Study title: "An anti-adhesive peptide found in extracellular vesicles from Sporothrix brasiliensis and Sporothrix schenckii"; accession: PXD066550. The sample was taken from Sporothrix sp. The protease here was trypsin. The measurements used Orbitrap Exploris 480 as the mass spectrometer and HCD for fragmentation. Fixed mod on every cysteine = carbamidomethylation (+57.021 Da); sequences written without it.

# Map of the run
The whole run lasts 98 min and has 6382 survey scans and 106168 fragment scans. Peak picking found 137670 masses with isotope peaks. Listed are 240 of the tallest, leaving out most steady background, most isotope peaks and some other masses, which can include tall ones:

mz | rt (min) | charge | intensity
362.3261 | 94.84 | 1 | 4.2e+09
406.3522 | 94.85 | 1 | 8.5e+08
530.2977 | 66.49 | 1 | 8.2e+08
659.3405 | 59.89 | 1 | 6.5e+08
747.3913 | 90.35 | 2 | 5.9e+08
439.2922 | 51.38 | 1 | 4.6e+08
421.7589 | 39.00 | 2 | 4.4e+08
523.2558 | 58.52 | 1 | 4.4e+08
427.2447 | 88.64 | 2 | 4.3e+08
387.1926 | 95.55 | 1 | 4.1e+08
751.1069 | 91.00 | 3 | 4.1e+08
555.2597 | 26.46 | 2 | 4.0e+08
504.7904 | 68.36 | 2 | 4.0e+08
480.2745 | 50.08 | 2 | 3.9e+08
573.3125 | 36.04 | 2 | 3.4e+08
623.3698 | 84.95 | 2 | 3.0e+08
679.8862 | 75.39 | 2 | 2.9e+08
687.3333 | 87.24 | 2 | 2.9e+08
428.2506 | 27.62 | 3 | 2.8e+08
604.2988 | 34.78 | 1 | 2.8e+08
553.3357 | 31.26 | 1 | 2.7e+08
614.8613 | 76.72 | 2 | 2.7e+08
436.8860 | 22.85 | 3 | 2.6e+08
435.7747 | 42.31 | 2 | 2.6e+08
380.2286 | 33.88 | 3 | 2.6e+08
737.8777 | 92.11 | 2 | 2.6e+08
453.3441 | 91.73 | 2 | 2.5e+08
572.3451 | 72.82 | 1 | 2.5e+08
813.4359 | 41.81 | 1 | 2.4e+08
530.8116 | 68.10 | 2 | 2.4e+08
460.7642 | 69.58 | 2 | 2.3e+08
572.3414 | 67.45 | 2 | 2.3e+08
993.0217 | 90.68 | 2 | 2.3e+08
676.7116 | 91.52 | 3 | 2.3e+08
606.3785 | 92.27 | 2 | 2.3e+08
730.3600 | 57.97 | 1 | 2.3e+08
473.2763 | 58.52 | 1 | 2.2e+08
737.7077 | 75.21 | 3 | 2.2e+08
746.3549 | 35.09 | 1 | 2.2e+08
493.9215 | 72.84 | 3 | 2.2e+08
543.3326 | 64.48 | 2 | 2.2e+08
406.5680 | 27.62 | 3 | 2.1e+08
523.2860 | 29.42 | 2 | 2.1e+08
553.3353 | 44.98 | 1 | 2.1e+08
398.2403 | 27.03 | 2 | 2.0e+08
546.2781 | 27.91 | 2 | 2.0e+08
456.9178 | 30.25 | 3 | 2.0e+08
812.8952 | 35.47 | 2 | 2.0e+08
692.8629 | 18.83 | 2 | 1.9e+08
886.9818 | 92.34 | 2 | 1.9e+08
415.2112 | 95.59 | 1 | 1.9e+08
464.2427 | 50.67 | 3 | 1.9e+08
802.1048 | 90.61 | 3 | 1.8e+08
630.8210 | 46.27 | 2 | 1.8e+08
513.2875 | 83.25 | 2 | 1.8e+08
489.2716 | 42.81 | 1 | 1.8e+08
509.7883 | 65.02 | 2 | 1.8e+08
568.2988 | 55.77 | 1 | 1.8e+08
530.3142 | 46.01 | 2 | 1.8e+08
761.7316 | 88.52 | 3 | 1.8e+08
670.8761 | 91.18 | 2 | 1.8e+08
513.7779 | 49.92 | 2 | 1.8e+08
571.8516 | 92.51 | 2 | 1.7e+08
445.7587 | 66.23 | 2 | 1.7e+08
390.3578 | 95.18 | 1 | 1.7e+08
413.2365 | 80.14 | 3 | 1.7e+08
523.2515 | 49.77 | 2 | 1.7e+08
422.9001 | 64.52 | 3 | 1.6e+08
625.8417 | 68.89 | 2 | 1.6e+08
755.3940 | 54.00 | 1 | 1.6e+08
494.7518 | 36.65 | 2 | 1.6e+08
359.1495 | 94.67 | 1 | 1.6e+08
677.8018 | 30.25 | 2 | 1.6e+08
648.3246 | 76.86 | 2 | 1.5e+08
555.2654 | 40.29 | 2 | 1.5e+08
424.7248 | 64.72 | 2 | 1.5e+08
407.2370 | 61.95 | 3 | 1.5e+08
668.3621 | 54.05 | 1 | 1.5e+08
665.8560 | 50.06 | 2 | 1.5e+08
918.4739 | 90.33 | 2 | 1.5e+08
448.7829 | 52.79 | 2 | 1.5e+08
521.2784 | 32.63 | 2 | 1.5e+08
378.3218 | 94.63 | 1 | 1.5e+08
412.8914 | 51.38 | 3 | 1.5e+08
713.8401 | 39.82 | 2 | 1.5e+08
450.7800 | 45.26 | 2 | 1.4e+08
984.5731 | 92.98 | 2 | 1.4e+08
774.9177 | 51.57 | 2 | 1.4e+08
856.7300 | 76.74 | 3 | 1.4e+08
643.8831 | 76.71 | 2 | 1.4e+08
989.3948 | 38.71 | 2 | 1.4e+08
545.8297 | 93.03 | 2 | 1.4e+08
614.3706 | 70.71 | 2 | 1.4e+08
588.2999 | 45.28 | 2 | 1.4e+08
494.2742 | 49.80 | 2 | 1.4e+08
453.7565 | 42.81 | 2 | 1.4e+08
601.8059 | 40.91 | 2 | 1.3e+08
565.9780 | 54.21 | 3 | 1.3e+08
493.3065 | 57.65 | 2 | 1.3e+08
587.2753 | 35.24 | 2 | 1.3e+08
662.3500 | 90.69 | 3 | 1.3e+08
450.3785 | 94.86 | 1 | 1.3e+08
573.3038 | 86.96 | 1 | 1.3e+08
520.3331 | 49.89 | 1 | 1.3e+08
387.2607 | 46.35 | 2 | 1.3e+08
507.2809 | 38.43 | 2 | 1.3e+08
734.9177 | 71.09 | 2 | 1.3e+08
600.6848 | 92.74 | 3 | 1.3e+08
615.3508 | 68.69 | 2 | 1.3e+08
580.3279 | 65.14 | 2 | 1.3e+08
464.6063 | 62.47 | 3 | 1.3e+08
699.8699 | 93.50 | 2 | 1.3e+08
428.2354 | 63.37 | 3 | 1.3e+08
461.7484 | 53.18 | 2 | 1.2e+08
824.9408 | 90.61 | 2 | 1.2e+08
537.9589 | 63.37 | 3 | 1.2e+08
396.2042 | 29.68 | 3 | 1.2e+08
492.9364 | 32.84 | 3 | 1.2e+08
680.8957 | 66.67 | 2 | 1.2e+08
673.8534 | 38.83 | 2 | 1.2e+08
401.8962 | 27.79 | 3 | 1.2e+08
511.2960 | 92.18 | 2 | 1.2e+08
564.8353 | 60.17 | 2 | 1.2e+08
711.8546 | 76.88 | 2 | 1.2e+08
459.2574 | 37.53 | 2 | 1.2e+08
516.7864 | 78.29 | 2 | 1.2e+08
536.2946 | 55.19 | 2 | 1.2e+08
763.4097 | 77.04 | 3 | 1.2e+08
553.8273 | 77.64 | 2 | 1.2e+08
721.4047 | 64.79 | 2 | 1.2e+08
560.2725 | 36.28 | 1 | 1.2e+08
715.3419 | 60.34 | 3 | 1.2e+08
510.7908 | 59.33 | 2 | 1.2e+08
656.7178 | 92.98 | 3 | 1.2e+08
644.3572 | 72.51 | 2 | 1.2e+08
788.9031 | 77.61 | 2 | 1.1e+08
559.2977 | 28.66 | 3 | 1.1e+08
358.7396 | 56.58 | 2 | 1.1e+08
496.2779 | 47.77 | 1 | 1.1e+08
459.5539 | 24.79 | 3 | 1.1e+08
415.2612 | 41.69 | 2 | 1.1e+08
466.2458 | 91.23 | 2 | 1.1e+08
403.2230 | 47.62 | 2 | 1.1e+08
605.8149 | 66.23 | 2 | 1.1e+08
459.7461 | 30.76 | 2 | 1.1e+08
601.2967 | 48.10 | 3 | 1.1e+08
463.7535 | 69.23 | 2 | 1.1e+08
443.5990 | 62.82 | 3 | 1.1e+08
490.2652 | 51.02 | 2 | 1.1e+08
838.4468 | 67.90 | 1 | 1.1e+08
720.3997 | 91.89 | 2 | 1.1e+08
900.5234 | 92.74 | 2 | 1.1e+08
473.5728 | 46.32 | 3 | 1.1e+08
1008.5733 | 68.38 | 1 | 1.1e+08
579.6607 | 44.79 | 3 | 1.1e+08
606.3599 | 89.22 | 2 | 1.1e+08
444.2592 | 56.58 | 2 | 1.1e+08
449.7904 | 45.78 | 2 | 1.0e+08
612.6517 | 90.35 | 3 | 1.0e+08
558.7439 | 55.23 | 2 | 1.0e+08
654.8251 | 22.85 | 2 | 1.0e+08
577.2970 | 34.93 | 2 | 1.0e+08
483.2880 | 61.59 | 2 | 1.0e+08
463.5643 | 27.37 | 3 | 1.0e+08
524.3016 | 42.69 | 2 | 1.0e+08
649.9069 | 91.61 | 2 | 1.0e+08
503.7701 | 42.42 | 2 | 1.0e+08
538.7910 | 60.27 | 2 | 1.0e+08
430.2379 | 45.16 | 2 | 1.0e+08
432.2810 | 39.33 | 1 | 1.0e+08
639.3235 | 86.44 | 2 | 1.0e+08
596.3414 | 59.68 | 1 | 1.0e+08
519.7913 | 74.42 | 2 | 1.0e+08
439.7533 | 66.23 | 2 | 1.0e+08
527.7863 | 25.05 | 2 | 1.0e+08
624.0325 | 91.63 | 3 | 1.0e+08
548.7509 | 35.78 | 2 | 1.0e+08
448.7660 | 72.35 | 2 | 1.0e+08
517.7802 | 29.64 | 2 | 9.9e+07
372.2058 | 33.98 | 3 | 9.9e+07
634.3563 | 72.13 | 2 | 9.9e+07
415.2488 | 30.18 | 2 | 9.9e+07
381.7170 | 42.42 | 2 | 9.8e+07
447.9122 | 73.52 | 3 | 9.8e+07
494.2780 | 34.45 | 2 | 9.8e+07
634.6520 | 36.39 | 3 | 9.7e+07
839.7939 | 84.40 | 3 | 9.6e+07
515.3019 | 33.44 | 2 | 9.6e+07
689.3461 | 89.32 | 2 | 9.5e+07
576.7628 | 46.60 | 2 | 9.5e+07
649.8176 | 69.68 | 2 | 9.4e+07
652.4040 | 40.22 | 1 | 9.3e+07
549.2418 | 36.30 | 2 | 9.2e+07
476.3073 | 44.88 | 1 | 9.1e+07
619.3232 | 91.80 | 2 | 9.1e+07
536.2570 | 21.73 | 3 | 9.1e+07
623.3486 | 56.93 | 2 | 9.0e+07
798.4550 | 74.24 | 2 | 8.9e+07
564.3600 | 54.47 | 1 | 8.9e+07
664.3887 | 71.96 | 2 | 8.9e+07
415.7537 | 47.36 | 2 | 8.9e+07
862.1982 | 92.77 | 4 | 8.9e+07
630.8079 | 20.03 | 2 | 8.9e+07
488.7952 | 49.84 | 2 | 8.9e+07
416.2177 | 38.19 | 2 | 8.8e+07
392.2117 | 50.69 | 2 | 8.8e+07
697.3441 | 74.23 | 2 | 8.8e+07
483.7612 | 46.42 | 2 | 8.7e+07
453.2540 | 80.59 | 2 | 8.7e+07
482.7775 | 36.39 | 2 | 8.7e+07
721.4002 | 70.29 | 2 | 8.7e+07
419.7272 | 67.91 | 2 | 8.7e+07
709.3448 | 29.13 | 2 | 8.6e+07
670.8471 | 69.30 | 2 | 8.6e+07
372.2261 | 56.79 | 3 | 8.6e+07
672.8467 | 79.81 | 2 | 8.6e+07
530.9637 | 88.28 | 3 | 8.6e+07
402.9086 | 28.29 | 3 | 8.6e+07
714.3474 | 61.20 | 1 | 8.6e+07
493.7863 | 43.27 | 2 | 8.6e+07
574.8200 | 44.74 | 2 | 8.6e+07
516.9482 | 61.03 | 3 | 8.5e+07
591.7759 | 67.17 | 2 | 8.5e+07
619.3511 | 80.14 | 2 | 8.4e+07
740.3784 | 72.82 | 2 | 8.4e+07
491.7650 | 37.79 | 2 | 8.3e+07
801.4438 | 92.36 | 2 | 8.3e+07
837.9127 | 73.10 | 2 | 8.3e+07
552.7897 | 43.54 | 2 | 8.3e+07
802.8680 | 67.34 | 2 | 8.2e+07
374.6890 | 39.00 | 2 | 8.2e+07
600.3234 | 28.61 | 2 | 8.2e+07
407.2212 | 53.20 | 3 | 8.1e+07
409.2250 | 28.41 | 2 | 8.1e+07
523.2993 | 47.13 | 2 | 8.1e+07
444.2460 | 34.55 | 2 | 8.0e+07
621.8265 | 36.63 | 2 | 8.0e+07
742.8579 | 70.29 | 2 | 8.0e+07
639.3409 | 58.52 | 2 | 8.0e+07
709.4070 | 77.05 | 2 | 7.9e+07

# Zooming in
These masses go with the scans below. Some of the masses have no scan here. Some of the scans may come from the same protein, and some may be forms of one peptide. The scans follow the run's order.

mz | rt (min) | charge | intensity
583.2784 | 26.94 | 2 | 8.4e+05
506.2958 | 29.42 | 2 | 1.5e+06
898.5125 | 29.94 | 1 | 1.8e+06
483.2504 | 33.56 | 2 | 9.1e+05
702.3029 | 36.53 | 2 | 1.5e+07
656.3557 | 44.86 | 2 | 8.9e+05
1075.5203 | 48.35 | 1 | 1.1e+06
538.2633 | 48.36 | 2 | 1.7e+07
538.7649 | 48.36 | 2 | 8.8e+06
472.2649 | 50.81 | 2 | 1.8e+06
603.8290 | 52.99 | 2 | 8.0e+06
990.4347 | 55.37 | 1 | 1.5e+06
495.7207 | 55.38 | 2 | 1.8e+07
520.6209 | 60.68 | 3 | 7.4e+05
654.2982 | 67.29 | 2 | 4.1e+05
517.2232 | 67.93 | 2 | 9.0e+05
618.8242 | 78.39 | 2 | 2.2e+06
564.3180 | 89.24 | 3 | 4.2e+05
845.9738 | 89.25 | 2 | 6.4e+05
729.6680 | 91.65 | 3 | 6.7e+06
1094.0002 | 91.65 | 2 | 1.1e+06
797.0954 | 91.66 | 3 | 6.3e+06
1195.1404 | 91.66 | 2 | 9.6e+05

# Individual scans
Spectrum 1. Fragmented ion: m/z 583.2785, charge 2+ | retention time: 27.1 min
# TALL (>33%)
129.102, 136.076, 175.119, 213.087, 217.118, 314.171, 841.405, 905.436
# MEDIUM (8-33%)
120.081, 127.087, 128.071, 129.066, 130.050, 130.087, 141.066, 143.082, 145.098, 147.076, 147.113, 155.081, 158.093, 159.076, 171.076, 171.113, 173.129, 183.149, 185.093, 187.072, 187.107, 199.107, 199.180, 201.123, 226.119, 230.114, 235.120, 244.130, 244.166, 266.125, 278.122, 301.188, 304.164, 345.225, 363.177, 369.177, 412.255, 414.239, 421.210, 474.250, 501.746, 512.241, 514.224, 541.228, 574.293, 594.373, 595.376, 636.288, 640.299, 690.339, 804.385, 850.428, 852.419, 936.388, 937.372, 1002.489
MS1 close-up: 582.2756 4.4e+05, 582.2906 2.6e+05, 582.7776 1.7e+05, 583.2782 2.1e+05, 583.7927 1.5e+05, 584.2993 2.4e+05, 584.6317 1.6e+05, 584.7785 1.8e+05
Peak annotations:
ion	m/z
y1	175.119
y3	345.225
y6	690.339
y7	804.385
y8	905.436
y9	1002.489
y9(2+)	501.746
y1-NH3	158.093
immonium Y	136.076
Assignment: YPTNTEDVAR [near certain, 99%]
From: RmlD-like substrate binding domain-containing protein (SEUCBS140593_004686, A0ABP0BQJ7, Sporothrix eucalyptigena)

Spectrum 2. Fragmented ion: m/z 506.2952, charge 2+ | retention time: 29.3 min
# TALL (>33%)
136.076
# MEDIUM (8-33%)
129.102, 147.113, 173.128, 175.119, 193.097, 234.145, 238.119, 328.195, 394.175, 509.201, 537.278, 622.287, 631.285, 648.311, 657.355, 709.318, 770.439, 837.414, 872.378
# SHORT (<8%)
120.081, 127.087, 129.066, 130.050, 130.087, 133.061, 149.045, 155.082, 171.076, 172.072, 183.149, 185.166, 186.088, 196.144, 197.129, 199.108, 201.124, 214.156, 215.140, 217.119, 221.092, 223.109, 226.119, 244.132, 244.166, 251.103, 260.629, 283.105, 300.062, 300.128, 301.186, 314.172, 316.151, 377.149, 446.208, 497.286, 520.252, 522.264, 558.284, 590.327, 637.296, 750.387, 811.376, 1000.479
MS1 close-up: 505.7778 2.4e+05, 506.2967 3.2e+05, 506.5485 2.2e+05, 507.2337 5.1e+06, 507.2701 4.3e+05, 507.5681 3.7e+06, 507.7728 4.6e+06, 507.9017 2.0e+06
Peak annotations:
ion	m/z
y1	147.113
y2	244.166
y3	301.186
y5	558.284
y6	657.355
y7	770.439
y1-H2O	129.102
y1-NH3	130.087
a2	214.156
p-H2O(2+)	497.286
Assignment: QIIVEQGPK [very likely, 90%]
From: Pyruvate carboxylase (PYC1, A0ABP0CC79, Sporothrix eucalyptigena)

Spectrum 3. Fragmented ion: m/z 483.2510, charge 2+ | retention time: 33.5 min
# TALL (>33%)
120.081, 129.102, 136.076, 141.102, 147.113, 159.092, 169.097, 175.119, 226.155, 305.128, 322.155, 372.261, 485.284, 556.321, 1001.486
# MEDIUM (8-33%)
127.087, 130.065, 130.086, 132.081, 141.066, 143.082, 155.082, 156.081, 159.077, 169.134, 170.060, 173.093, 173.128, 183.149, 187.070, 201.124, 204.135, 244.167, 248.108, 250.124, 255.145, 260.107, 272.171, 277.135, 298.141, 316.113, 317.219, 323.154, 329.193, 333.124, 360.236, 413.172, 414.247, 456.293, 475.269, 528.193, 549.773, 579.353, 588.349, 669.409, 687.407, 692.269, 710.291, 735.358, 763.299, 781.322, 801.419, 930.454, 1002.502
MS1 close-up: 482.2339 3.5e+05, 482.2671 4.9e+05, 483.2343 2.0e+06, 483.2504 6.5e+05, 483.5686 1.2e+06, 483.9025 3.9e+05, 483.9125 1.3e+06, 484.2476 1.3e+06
Peak annotations:
ion	m/z
y1	147.113
y2	204.135
y3	317.219
y5	579.353
b2	187.070
b3	316.113
y1-H2O	129.102
y1-NH3	130.086
a2	159.077
immonium Y	136.076
Assignment: ADEAYVIGK [very likely, 90%]
From: Pyruvate carboxylase (PYC1, A0ABP0CC79, Sporothrix eucalyptigena)
Likely interfering peptide: GHQNDASAIAAAAPR (3+), giving y1 175.119, y2 272.171, y4 414.247, y5 485.284, y6 556.321, y7 669.409, b7 710.291, b8 781.322

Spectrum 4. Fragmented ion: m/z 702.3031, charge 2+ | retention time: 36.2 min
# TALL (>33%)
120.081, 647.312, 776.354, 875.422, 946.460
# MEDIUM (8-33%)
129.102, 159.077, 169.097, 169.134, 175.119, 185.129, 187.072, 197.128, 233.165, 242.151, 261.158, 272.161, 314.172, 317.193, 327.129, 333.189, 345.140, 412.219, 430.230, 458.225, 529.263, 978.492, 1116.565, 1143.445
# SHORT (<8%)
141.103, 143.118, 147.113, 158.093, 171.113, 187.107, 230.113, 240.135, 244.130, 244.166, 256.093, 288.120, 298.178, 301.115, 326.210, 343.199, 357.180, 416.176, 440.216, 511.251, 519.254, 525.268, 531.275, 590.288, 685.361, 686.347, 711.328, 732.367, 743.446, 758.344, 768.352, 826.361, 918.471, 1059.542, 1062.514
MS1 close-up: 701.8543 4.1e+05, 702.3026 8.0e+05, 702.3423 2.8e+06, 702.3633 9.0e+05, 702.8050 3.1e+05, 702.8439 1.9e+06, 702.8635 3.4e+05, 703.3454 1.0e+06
Peak annotations:
ion	m/z
y1	147.113
y4	525.268
y6	711.328
y7	826.361
b2	261.158
b10	1143.445
y1-H2O	129.102
y2-NH3	244.130
a2	233.165
immonium F	120.081
Assignment: FLSDDDGETYNK [near certain, 99%]
From: Alpha 1,2-mannosyltransferase 2.4.1 (KRE2, A0ABP0CFC6, Sporothrix eucalyptigena)
Likely interfering peptide: ADTGIAVEGASDAAR (2+), giving y1 175.119, b2 187.072, b3 288.120, y3 317.193, b4 345.140, b5 458.225, y5 519.254, b6 529.263, y6 590.288, y7 647.312, y8 776.354, y9 875.422, y10 946.460, y11 1059.542, y12 1116.565

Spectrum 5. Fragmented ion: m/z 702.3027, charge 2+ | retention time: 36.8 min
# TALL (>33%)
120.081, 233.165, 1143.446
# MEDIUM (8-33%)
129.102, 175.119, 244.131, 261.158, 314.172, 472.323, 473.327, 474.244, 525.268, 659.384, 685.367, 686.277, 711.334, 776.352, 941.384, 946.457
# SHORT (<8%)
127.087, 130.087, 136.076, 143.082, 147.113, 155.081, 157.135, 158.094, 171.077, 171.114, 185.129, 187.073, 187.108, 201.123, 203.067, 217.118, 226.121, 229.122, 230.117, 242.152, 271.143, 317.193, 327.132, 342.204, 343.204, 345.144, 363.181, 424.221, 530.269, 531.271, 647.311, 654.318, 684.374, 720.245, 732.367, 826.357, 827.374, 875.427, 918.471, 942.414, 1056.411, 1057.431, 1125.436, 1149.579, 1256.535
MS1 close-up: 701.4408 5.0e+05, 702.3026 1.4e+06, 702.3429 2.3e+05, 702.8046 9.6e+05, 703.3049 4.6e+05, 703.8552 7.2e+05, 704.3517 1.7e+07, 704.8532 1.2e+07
Same precursor as scan 4. Shared peaks include that scan's b2, b10, y1, y4, y6 and y7.
Peak annotations:
ion	m/z
y1	147.113
y3	424.221
y4	525.268
y5	654.318
y6	711.334
y7	826.357
y8	941.384
y9	1056.411
y11	1256.535
b2	261.158
b10	1143.446
y1-H2O	129.102
y1-NH3	130.087
y2-NH3	244.131
b10-H2O	1125.436
a2	233.165
internal LS	201.123
internal SD	203.067
immonium F	120.081
immonium Y	136.076
Assignment: FLSDDDGETYNK [near certain, 99%]
From: Alpha 1,2-mannosyltransferase 2.4.1 (KRE2, A0ABP0CFC6, Sporothrix eucalyptigena)
Likely interfering peptide: ADTGIAVEGASDAAR (2+), giving y1 175.119, b2 187.073, y3 317.193, y7 647.311, y8 776.352, y9 875.427, y10 946.457

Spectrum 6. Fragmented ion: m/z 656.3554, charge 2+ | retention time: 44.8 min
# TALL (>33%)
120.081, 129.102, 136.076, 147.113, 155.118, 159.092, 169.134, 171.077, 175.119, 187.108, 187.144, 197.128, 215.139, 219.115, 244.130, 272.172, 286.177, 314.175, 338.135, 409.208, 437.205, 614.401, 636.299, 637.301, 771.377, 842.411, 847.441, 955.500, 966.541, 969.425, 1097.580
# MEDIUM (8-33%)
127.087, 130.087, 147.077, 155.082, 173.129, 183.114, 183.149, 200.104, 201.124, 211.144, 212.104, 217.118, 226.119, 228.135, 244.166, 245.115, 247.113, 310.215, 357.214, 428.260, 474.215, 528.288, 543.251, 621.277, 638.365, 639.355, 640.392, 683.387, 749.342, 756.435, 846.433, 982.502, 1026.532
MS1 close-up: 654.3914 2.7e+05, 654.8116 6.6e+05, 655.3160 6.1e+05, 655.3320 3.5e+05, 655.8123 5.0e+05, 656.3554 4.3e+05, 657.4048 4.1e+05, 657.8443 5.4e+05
Peak annotations:
ion	m/z
y1	175.119
y2	272.172
y5	528.288
y7	771.377
y8	842.411
y9	955.500
y10	1026.532
y11	1097.580
b2	215.139
b3	286.177
b4	357.214
b2-H2O	197.128
a2	187.144
Assignment: TLAALADQGQAPR [near certain, 99%]
From: Histidine permease (HIP1, A0ABP0BUR4, Sporothrix eucalyptigena)

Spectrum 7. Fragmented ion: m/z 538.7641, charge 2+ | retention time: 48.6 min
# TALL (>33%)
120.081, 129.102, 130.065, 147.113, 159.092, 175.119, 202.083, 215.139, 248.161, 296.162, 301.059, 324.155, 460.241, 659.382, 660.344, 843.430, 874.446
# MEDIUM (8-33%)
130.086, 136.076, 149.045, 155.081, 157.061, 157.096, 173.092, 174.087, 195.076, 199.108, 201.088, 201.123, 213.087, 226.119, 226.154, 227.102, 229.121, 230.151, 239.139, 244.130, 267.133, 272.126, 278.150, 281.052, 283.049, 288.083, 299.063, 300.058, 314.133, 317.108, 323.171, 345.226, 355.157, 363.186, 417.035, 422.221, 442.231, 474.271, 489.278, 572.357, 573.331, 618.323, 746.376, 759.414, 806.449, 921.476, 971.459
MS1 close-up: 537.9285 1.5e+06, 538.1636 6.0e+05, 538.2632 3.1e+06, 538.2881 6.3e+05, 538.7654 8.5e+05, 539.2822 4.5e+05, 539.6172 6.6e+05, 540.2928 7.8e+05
Peak annotations:
ion	m/z
y1	175.119
y3	345.226
y4	474.271
y5	660.344
y6	759.414
y7	874.446
b2	202.083
b3	317.108
y4-NH3(2+)	229.121
a2	174.087
immonium W	159.092
Assignment: NSDVWEVAR with an M+1 precursor [near certain, 99%]
From: Alpha 1,2-mannosyltransferase 2.4.1 (KRE2, A0ABP0CFC6, Sporothrix eucalyptigena)

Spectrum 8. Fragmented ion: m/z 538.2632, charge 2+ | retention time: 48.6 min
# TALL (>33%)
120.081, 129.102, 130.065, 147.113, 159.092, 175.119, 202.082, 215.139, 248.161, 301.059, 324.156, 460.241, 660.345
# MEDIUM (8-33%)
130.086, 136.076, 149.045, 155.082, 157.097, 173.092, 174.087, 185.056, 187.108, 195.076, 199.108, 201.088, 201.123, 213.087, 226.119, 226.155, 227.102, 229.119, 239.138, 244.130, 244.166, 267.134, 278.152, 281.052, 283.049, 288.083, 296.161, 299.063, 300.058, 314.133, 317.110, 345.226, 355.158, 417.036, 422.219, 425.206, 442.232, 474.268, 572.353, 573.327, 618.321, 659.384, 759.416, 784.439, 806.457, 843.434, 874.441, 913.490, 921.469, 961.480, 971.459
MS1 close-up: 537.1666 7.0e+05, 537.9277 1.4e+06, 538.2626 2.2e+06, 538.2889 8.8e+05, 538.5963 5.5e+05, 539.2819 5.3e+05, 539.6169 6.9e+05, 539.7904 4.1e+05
Peak annotations:
ion	m/z
y1	175.119
y3	345.226
y4	474.268
y5	660.345
y6	759.416
y7	874.441
y8	961.480
b2	202.082
b3	317.110
b2-NH3	185.056
a2	174.087
immonium W	159.092
Assignment: NSDVWEVAR [near certain, 99%]
From: Alpha 1,2-mannosyltransferase 2.4.1 (KRE2, A0ABP0CFC6, Sporothrix eucalyptigena)

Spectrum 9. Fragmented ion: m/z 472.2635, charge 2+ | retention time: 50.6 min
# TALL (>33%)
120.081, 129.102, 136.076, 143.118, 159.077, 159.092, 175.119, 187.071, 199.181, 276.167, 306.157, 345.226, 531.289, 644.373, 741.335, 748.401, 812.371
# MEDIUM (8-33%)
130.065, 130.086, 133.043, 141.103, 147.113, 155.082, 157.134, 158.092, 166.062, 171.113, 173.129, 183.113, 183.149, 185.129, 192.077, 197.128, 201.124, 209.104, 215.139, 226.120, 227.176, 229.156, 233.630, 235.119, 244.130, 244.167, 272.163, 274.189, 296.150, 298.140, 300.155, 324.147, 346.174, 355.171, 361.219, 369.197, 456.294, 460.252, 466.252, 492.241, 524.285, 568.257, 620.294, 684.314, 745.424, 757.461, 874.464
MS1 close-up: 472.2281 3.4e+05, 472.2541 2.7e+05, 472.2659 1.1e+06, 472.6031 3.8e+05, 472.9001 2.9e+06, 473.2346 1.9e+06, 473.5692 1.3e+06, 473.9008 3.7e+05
Peak annotations:
ion	m/z
y1	175.119
y2	274.189
y3	345.226
y4	460.252
y5	531.289
y6	644.373
y7	757.461
b2	187.071
b3	300.155
y1-NH3	158.092
a2	159.077
a3	272.163
Assignment: DAILADAVR [near certain, 99%]
From: Pyruvate carboxylase (PYC1, A0ABP0CC79, Sporothrix eucalyptigena)

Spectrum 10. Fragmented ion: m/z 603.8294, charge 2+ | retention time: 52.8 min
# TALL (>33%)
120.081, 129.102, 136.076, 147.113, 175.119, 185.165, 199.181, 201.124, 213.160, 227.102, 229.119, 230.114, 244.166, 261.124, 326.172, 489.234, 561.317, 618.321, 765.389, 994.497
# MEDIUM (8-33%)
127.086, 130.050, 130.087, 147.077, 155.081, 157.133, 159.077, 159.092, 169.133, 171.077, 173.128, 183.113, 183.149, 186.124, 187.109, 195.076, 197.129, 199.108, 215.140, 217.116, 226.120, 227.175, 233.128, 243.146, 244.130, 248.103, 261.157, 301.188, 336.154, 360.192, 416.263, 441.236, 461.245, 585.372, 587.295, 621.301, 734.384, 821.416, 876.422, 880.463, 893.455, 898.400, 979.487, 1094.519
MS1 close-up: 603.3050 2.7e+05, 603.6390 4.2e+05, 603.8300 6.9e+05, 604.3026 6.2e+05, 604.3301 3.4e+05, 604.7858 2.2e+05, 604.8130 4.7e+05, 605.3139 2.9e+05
Peak annotations:
ion	m/z
y1	175.119
y3	416.263
y5	618.321
y6	765.389
y7	893.455
y8	994.497
b2	213.160
y7-NH3	876.422
y8-NH3(2+)	489.234
a2	185.165
immonium F	120.081
Assignment: IVTQFSDQLR [near certain, 99%]
From: ER-derived vesicles protein erv29 (ERV29, A0ABP0DXR7, Sporothrix epigloea)

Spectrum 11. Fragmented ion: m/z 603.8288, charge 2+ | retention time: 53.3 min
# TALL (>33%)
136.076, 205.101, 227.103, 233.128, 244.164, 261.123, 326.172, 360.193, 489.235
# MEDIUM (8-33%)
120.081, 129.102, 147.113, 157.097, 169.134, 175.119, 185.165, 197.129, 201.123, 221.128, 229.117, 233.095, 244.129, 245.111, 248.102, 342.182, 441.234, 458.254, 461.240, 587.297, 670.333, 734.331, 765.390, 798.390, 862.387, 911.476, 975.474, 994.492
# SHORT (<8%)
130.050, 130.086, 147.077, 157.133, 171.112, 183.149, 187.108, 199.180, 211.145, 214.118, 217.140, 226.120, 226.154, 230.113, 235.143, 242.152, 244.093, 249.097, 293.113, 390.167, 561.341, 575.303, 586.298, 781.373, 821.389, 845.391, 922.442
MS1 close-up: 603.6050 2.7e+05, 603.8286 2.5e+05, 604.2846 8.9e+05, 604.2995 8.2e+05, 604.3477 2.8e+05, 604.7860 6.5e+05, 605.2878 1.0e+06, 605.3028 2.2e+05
Same precursor as scan 10. Shared peaks include scan 10's y1, y6 and y8.
Peak annotations:
ion	m/z
y1	175.119
y6	765.390
y8	994.492
y8-NH3(2+)	489.235
a2	185.165
immonium F	120.081
Assignment: IVTQFSDQLR [very likely, 90%]
From: ER-derived vesicles protein erv29 (ERV29, A0ABP0DXR7, Sporothrix epigloea)

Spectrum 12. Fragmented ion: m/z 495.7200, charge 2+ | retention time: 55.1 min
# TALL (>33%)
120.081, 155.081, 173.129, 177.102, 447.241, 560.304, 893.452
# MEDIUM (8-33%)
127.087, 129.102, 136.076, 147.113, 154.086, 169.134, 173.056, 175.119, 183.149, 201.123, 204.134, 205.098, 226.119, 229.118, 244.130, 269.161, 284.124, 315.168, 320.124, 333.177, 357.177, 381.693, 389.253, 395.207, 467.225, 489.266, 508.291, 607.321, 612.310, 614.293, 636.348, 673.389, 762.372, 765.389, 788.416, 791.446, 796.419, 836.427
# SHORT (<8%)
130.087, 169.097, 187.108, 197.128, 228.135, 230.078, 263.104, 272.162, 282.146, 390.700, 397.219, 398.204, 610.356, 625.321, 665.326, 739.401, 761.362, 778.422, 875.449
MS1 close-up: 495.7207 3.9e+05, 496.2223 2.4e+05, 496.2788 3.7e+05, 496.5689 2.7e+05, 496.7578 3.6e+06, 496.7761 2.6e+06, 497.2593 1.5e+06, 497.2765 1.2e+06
Peak annotations:
ion	m/z
y1	175.119
y3	467.225
y4	614.293
y5	761.362
b2	173.056
b3	230.078
immonium F	120.081
immonium Y	136.076
Assignment: DGGFFYER [near certain, 99%]
From: Alpha 1,2-mannosyltransferase 2.4.1 (KRE2, A0ABP0CFC6, Sporothrix eucalyptigena)

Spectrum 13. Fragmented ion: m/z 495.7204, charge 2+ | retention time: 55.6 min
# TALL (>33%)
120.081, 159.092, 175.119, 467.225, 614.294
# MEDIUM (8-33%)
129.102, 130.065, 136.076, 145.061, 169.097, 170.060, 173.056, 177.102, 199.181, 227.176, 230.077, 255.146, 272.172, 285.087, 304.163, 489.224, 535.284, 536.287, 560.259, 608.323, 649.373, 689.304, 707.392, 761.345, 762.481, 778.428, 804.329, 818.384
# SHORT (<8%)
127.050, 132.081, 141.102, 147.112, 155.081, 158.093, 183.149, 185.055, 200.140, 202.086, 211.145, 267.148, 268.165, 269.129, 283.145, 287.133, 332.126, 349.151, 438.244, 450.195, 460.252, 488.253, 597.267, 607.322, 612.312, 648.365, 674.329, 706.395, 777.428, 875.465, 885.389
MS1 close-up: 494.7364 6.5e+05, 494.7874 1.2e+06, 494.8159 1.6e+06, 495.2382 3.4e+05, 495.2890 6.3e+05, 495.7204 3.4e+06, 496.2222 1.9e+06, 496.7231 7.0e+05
The same precursor as scan 12. Shared peaks include that scan's b2, b3, y1, y3 and y4.
Peak annotations:
ion	m/z
y1	175.119
y2	304.163
y3	467.225
y4	614.294
y6	818.384
b2	173.056
b3	230.077
y1-NH3	158.093
y2-NH3	287.133
y3-NH3	450.195
y4-NH3	597.267
a2	145.061
immonium F	120.081
immonium Y	136.076
Assignment: DGGFFYER [near certain, 99%]
From: Alpha 1,2-mannosyltransferase 2.4.1 (KRE2, A0ABP0CFC6, Sporothrix eucalyptigena)

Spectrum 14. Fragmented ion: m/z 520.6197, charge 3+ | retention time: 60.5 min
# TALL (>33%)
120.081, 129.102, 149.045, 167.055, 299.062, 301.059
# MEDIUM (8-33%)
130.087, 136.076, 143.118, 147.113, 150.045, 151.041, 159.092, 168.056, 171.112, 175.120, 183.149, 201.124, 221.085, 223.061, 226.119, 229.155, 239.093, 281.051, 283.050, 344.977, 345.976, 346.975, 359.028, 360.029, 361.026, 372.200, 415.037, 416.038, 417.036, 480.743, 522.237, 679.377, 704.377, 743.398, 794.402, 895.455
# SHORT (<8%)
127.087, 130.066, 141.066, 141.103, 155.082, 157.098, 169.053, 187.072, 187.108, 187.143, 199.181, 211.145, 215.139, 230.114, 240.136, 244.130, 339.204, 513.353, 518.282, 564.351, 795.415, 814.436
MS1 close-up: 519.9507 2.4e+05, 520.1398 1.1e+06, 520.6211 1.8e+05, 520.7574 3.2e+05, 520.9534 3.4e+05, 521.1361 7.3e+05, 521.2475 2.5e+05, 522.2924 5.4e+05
Peak annotations:
ion	m/z
y1	147.113
y4	518.282
y6	743.398
y6(2+)	372.200
b7	704.377
y1-H2O	129.102
y1-NH3	130.087
y2-NH3(2+)	130.066
immonium F	120.081
Assignment: KTQAFAGLPQLEEK [very likely, 90%]
From: ER-derived vesicles protein erv29 (ERV29, A0ABP0DXR7, Sporothrix epigloea)

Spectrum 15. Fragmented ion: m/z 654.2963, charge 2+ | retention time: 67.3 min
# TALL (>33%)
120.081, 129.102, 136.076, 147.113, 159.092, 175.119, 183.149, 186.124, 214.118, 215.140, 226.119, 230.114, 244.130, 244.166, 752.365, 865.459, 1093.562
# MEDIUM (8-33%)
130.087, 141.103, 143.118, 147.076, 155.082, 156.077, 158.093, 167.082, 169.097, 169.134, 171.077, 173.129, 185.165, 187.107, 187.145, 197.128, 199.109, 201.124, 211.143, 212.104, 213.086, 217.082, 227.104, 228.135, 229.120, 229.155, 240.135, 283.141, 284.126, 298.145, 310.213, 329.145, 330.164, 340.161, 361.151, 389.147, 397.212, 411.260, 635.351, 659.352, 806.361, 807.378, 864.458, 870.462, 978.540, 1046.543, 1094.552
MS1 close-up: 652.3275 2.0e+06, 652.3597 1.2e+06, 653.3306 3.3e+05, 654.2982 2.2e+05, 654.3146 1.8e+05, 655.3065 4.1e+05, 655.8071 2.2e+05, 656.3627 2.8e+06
Peak annotations: none made
Assignment: unidentified

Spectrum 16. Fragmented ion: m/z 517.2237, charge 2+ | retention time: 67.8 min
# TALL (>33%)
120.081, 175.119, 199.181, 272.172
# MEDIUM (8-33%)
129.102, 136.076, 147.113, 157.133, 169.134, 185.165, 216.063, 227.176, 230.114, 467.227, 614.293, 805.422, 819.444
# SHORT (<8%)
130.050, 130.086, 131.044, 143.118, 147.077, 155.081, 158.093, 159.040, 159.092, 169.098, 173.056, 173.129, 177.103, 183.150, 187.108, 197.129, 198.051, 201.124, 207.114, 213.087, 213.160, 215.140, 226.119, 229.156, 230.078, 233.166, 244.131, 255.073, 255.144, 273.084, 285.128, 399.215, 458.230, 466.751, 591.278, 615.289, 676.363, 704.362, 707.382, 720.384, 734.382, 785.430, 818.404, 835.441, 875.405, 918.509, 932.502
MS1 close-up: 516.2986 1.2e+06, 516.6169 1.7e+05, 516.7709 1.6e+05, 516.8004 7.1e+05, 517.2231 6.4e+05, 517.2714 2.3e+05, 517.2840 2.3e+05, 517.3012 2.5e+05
Relative to scan 13, the neutral mass is about 43.01 Da heavier. The peaks in common include that scan's y1, y3 and y4. Moved by the same mass: that scan's b2 to 216.063, b3 to 273.084.
Peak annotations:
ion	m/z
y1	175.119
y3	467.227
y4	614.293
y7	875.405
b1	159.040
b2	216.063
b3	273.084
y1-NH3	158.093
b2-H2O	198.051
b3-H2O	255.073
a1	131.044
immonium F	120.081
immonium Y	136.076
Assignment: (carb)-DGGFFYER [likely, 80%]
From: Alpha 1,2-mannosyltransferase 2.4.1 (KRE2, A0ABP0CFC6, Sporothrix eucalyptigena), if the peptide is right

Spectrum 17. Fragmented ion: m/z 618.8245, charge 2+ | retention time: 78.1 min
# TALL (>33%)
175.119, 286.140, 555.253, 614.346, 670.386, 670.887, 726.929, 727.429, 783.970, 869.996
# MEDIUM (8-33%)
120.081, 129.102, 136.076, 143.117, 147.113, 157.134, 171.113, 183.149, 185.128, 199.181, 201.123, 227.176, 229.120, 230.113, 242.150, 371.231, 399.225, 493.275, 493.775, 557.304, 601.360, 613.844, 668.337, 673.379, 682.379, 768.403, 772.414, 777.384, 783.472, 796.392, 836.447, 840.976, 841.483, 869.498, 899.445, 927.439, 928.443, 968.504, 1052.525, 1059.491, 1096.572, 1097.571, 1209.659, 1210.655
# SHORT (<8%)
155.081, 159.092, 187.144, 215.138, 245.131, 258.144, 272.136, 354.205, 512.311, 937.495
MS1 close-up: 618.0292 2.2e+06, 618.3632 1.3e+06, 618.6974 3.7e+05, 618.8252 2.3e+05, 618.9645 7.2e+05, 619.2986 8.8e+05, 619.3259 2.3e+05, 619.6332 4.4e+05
Peak annotations:
ion	m/z
y1	175.119
y5	673.379
y6	836.447
y7	937.495
y8	1052.525
b2	185.128
a2	157.134
immonium Y	136.076
immonium W	159.092
Assignment: ALDTYWAQLR [very likely, 90%]
From: Pyruvate carboxylase (PYC1, A0ABP0CC79, Sporothrix eucalyptigena)
Likely interfering peptide: IGDILILQGRPCQVIR (3+), giving b2 171.113, b3 286.140, b4 399.225, b5 512.311, y6 772.414

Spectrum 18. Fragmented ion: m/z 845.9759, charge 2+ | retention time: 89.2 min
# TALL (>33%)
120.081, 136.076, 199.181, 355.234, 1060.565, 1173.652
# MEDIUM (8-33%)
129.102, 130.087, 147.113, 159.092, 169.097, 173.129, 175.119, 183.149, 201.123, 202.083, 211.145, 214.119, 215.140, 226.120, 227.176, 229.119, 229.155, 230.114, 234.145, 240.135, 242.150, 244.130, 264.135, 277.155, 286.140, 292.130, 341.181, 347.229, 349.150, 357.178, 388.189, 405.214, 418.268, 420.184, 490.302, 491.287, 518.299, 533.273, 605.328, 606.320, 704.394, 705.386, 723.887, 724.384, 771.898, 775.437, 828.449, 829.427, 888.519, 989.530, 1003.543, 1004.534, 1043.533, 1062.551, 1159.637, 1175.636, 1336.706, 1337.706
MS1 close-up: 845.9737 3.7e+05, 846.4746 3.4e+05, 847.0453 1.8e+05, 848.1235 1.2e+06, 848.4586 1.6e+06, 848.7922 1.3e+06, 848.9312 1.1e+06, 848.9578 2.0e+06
Peak annotations:
ion	m/z
y1	147.113
y3	347.229
y5	491.287
y6	605.328
y7	704.394
y8	775.437
y9	888.519
y10	1003.543
y11	1060.565
y12	1173.652
y13	1336.706
b2	227.176
b3	355.234
b4	518.299
y1-H2O	129.102
y1-NH3	130.087
y11-NH3	1043.533
y14-H2O(2+)	723.887
y14-NH3(2+)	724.384
a2	199.181
a4	490.302
internal SI-CO	173.129
internal SI	201.123
internal VN	214.119
internal DL	229.119
internal LQ	242.150
internal QY-CO	264.135
internal YL	277.155
internal LGD	286.140
internal QY	292.130
internal GDLA	357.178
internal LQY	405.214
immonium Y	136.076
y13 iso1	1337.706
Assignment: LLQYLGDLAVNGSSIK [near certain, 99%]
From: Pyruvate carboxylase (PYC1, A0ABP0CC79, Sporothrix eucalyptigena)

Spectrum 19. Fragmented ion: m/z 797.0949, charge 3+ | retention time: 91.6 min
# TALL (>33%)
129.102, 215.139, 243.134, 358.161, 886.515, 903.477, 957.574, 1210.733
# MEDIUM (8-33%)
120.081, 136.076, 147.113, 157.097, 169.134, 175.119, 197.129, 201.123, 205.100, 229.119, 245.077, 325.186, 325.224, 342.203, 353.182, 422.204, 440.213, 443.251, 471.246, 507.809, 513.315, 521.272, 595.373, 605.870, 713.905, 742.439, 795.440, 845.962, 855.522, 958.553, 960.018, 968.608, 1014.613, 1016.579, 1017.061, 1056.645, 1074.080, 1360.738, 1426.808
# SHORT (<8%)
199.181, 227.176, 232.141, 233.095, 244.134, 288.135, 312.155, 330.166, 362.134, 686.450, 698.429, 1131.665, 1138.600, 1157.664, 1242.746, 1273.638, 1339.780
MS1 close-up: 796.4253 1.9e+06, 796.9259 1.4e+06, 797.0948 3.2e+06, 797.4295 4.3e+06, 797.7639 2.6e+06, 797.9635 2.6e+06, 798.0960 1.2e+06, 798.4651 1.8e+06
Peak annotations:
ion	m/z
y1	175.119
y2	232.141
y5	513.315
y8	886.515
y9	1014.613
y9(2+)	507.809
y12	1339.780
y13	1426.808
y13(2+)	713.905
y14(2+)	795.440
b2	243.134
b3	358.161
b4	471.246
a2	215.139
a3	330.166
a4	443.251
internal DLL	342.203
immonium Y	136.076
Assignment: LEDLLDVYSDPIKPYLPAIGR with an M+2 precursor [very likely, 90%]
From: ER-derived vesicles protein erv29 (ERV29, A0ABP0DXR7, Sporothrix epigloea)

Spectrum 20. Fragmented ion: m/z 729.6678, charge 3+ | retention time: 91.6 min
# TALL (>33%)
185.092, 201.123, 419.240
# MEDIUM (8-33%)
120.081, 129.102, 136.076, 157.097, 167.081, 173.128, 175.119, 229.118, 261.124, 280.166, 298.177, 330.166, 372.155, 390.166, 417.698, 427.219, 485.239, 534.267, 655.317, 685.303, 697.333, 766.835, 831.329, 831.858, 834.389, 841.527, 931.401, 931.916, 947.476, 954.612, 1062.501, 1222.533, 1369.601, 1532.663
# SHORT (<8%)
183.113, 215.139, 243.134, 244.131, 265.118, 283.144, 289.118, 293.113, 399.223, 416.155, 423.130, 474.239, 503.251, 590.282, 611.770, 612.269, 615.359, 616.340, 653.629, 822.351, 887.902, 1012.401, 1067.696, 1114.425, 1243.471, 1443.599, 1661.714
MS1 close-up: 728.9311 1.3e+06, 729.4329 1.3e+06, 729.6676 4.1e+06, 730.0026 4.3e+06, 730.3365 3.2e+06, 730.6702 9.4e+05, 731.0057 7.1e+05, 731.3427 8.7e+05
Peak annotations:
ion	m/z
y1	175.119
y3	419.240
y4	534.267
y5	697.333
y6	834.389
y6(2+)	417.698
y7	947.476
y7(2+)	474.239
y8	1062.501
y9	1222.533
y9(2+)	611.770
y10	1369.601
y10(2+)	685.303
y11	1532.663
y11(2+)	766.835
y12	1661.714
y13(2+)	887.902
y15(3+)	653.629
b2	229.118
y12-H2O(2+)	822.351
a2	201.123
a3	298.177
internal PS-CO	157.097
internal PS-H2O	167.081
internal PS	185.092
internal IE-CO	215.139
internal IE	243.134
internal EY-CO	265.118
internal EY	293.113
internal SIE	330.166
internal HYD	416.155
internal EPSI	427.219
internal PSIEY	590.282
immonium F	120.081
immonium Y	136.076
y9(2+) iso1	612.269
Assignment: VEPSIEYFCDIHYDPFR [near certain, 99%]
From: Alpha 1,2-mannosyltransferase 2.4.1 (KRE2, A0ABP0CFC6, Sporothrix eucalyptigena)

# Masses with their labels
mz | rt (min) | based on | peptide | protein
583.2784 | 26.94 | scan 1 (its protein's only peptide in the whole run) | YPTNTEDVAR | RmlD-like substrate binding domain-containing protein (A0ABP0BQJ7) (rests on one peptide)
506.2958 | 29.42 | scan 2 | QIIVEQGPK | PYC1
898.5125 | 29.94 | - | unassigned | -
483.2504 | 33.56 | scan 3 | ADEAYVIGK | PYC1
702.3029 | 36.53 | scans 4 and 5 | FLSDDDGETYNK | KRE2
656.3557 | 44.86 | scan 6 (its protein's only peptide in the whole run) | TLAALADQGQAPR | HIP1 (rests on one peptide)
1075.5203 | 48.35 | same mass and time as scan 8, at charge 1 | NSDVWEVAR | KRE2
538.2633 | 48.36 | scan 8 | NSDVWEVAR | KRE2
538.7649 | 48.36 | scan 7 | NSDVWEVAR with an M+1 precursor | KRE2
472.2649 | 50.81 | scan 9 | DAILADAVR | PYC1
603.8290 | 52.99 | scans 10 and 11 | IVTQFSDQLR | ERV29
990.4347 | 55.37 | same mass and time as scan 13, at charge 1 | DGGFFYER | KRE2
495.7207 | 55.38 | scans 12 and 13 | DGGFFYER | KRE2
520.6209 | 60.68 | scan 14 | KTQAFAGLPQLEEK | ERV29
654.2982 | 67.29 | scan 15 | unassigned | -
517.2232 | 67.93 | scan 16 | (carb)-DGGFFYER (uncertain) | KRE2, if the peptide is right
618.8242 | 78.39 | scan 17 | ALDTYWAQLR | PYC1
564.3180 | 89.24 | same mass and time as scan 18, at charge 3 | LLQYLGDLAVNGSSIK | PYC1
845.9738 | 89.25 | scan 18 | LLQYLGDLAVNGSSIK | PYC1
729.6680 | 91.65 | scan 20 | VEPSIEYFCDIHYDPFR | KRE2
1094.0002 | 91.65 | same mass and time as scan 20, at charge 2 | VEPSIEYFCDIHYDPFR | KRE2
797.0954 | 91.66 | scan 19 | LEDLLDVYSDPIKPYLPAIGR with an M+2 precursor | ERV29
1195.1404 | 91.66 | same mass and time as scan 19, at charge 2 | LEDLLDVYSDPIKPYLPAIGR with an M+2 precursor | ERV29

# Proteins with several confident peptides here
- Scans 2, 3, 9, 17 and 18: 5 peptides of Pyruvate carboxylase (PYC1, A0ABP0CC79, Sporothrix eucalyptigena). These scans cover residues 86-94, 297-305, 508-523, 560-568 and 849-858 of its 1194 residues.
- Scans 4, 5, 7, 8, 12, 13 and 20: 4 peptides of Alpha 1,2-mannosyltransferase 2.4.1 (KRE2, A0ABP0CFC6, Sporothrix eucalyptigena). These scans cover residues 143-151, 259-275, 323-334 and 364-371 of its 454 residues. Scan 16 may belong here too.
- Scans 10, 11, 14 and 19: 3 peptides of ER-derived vesicles protein erv29 (ERV29, A0ABP0DXR7, Sporothrix epigloea). These scans cover residues 44-64, 78-87 and 172-185 of its 304 residues.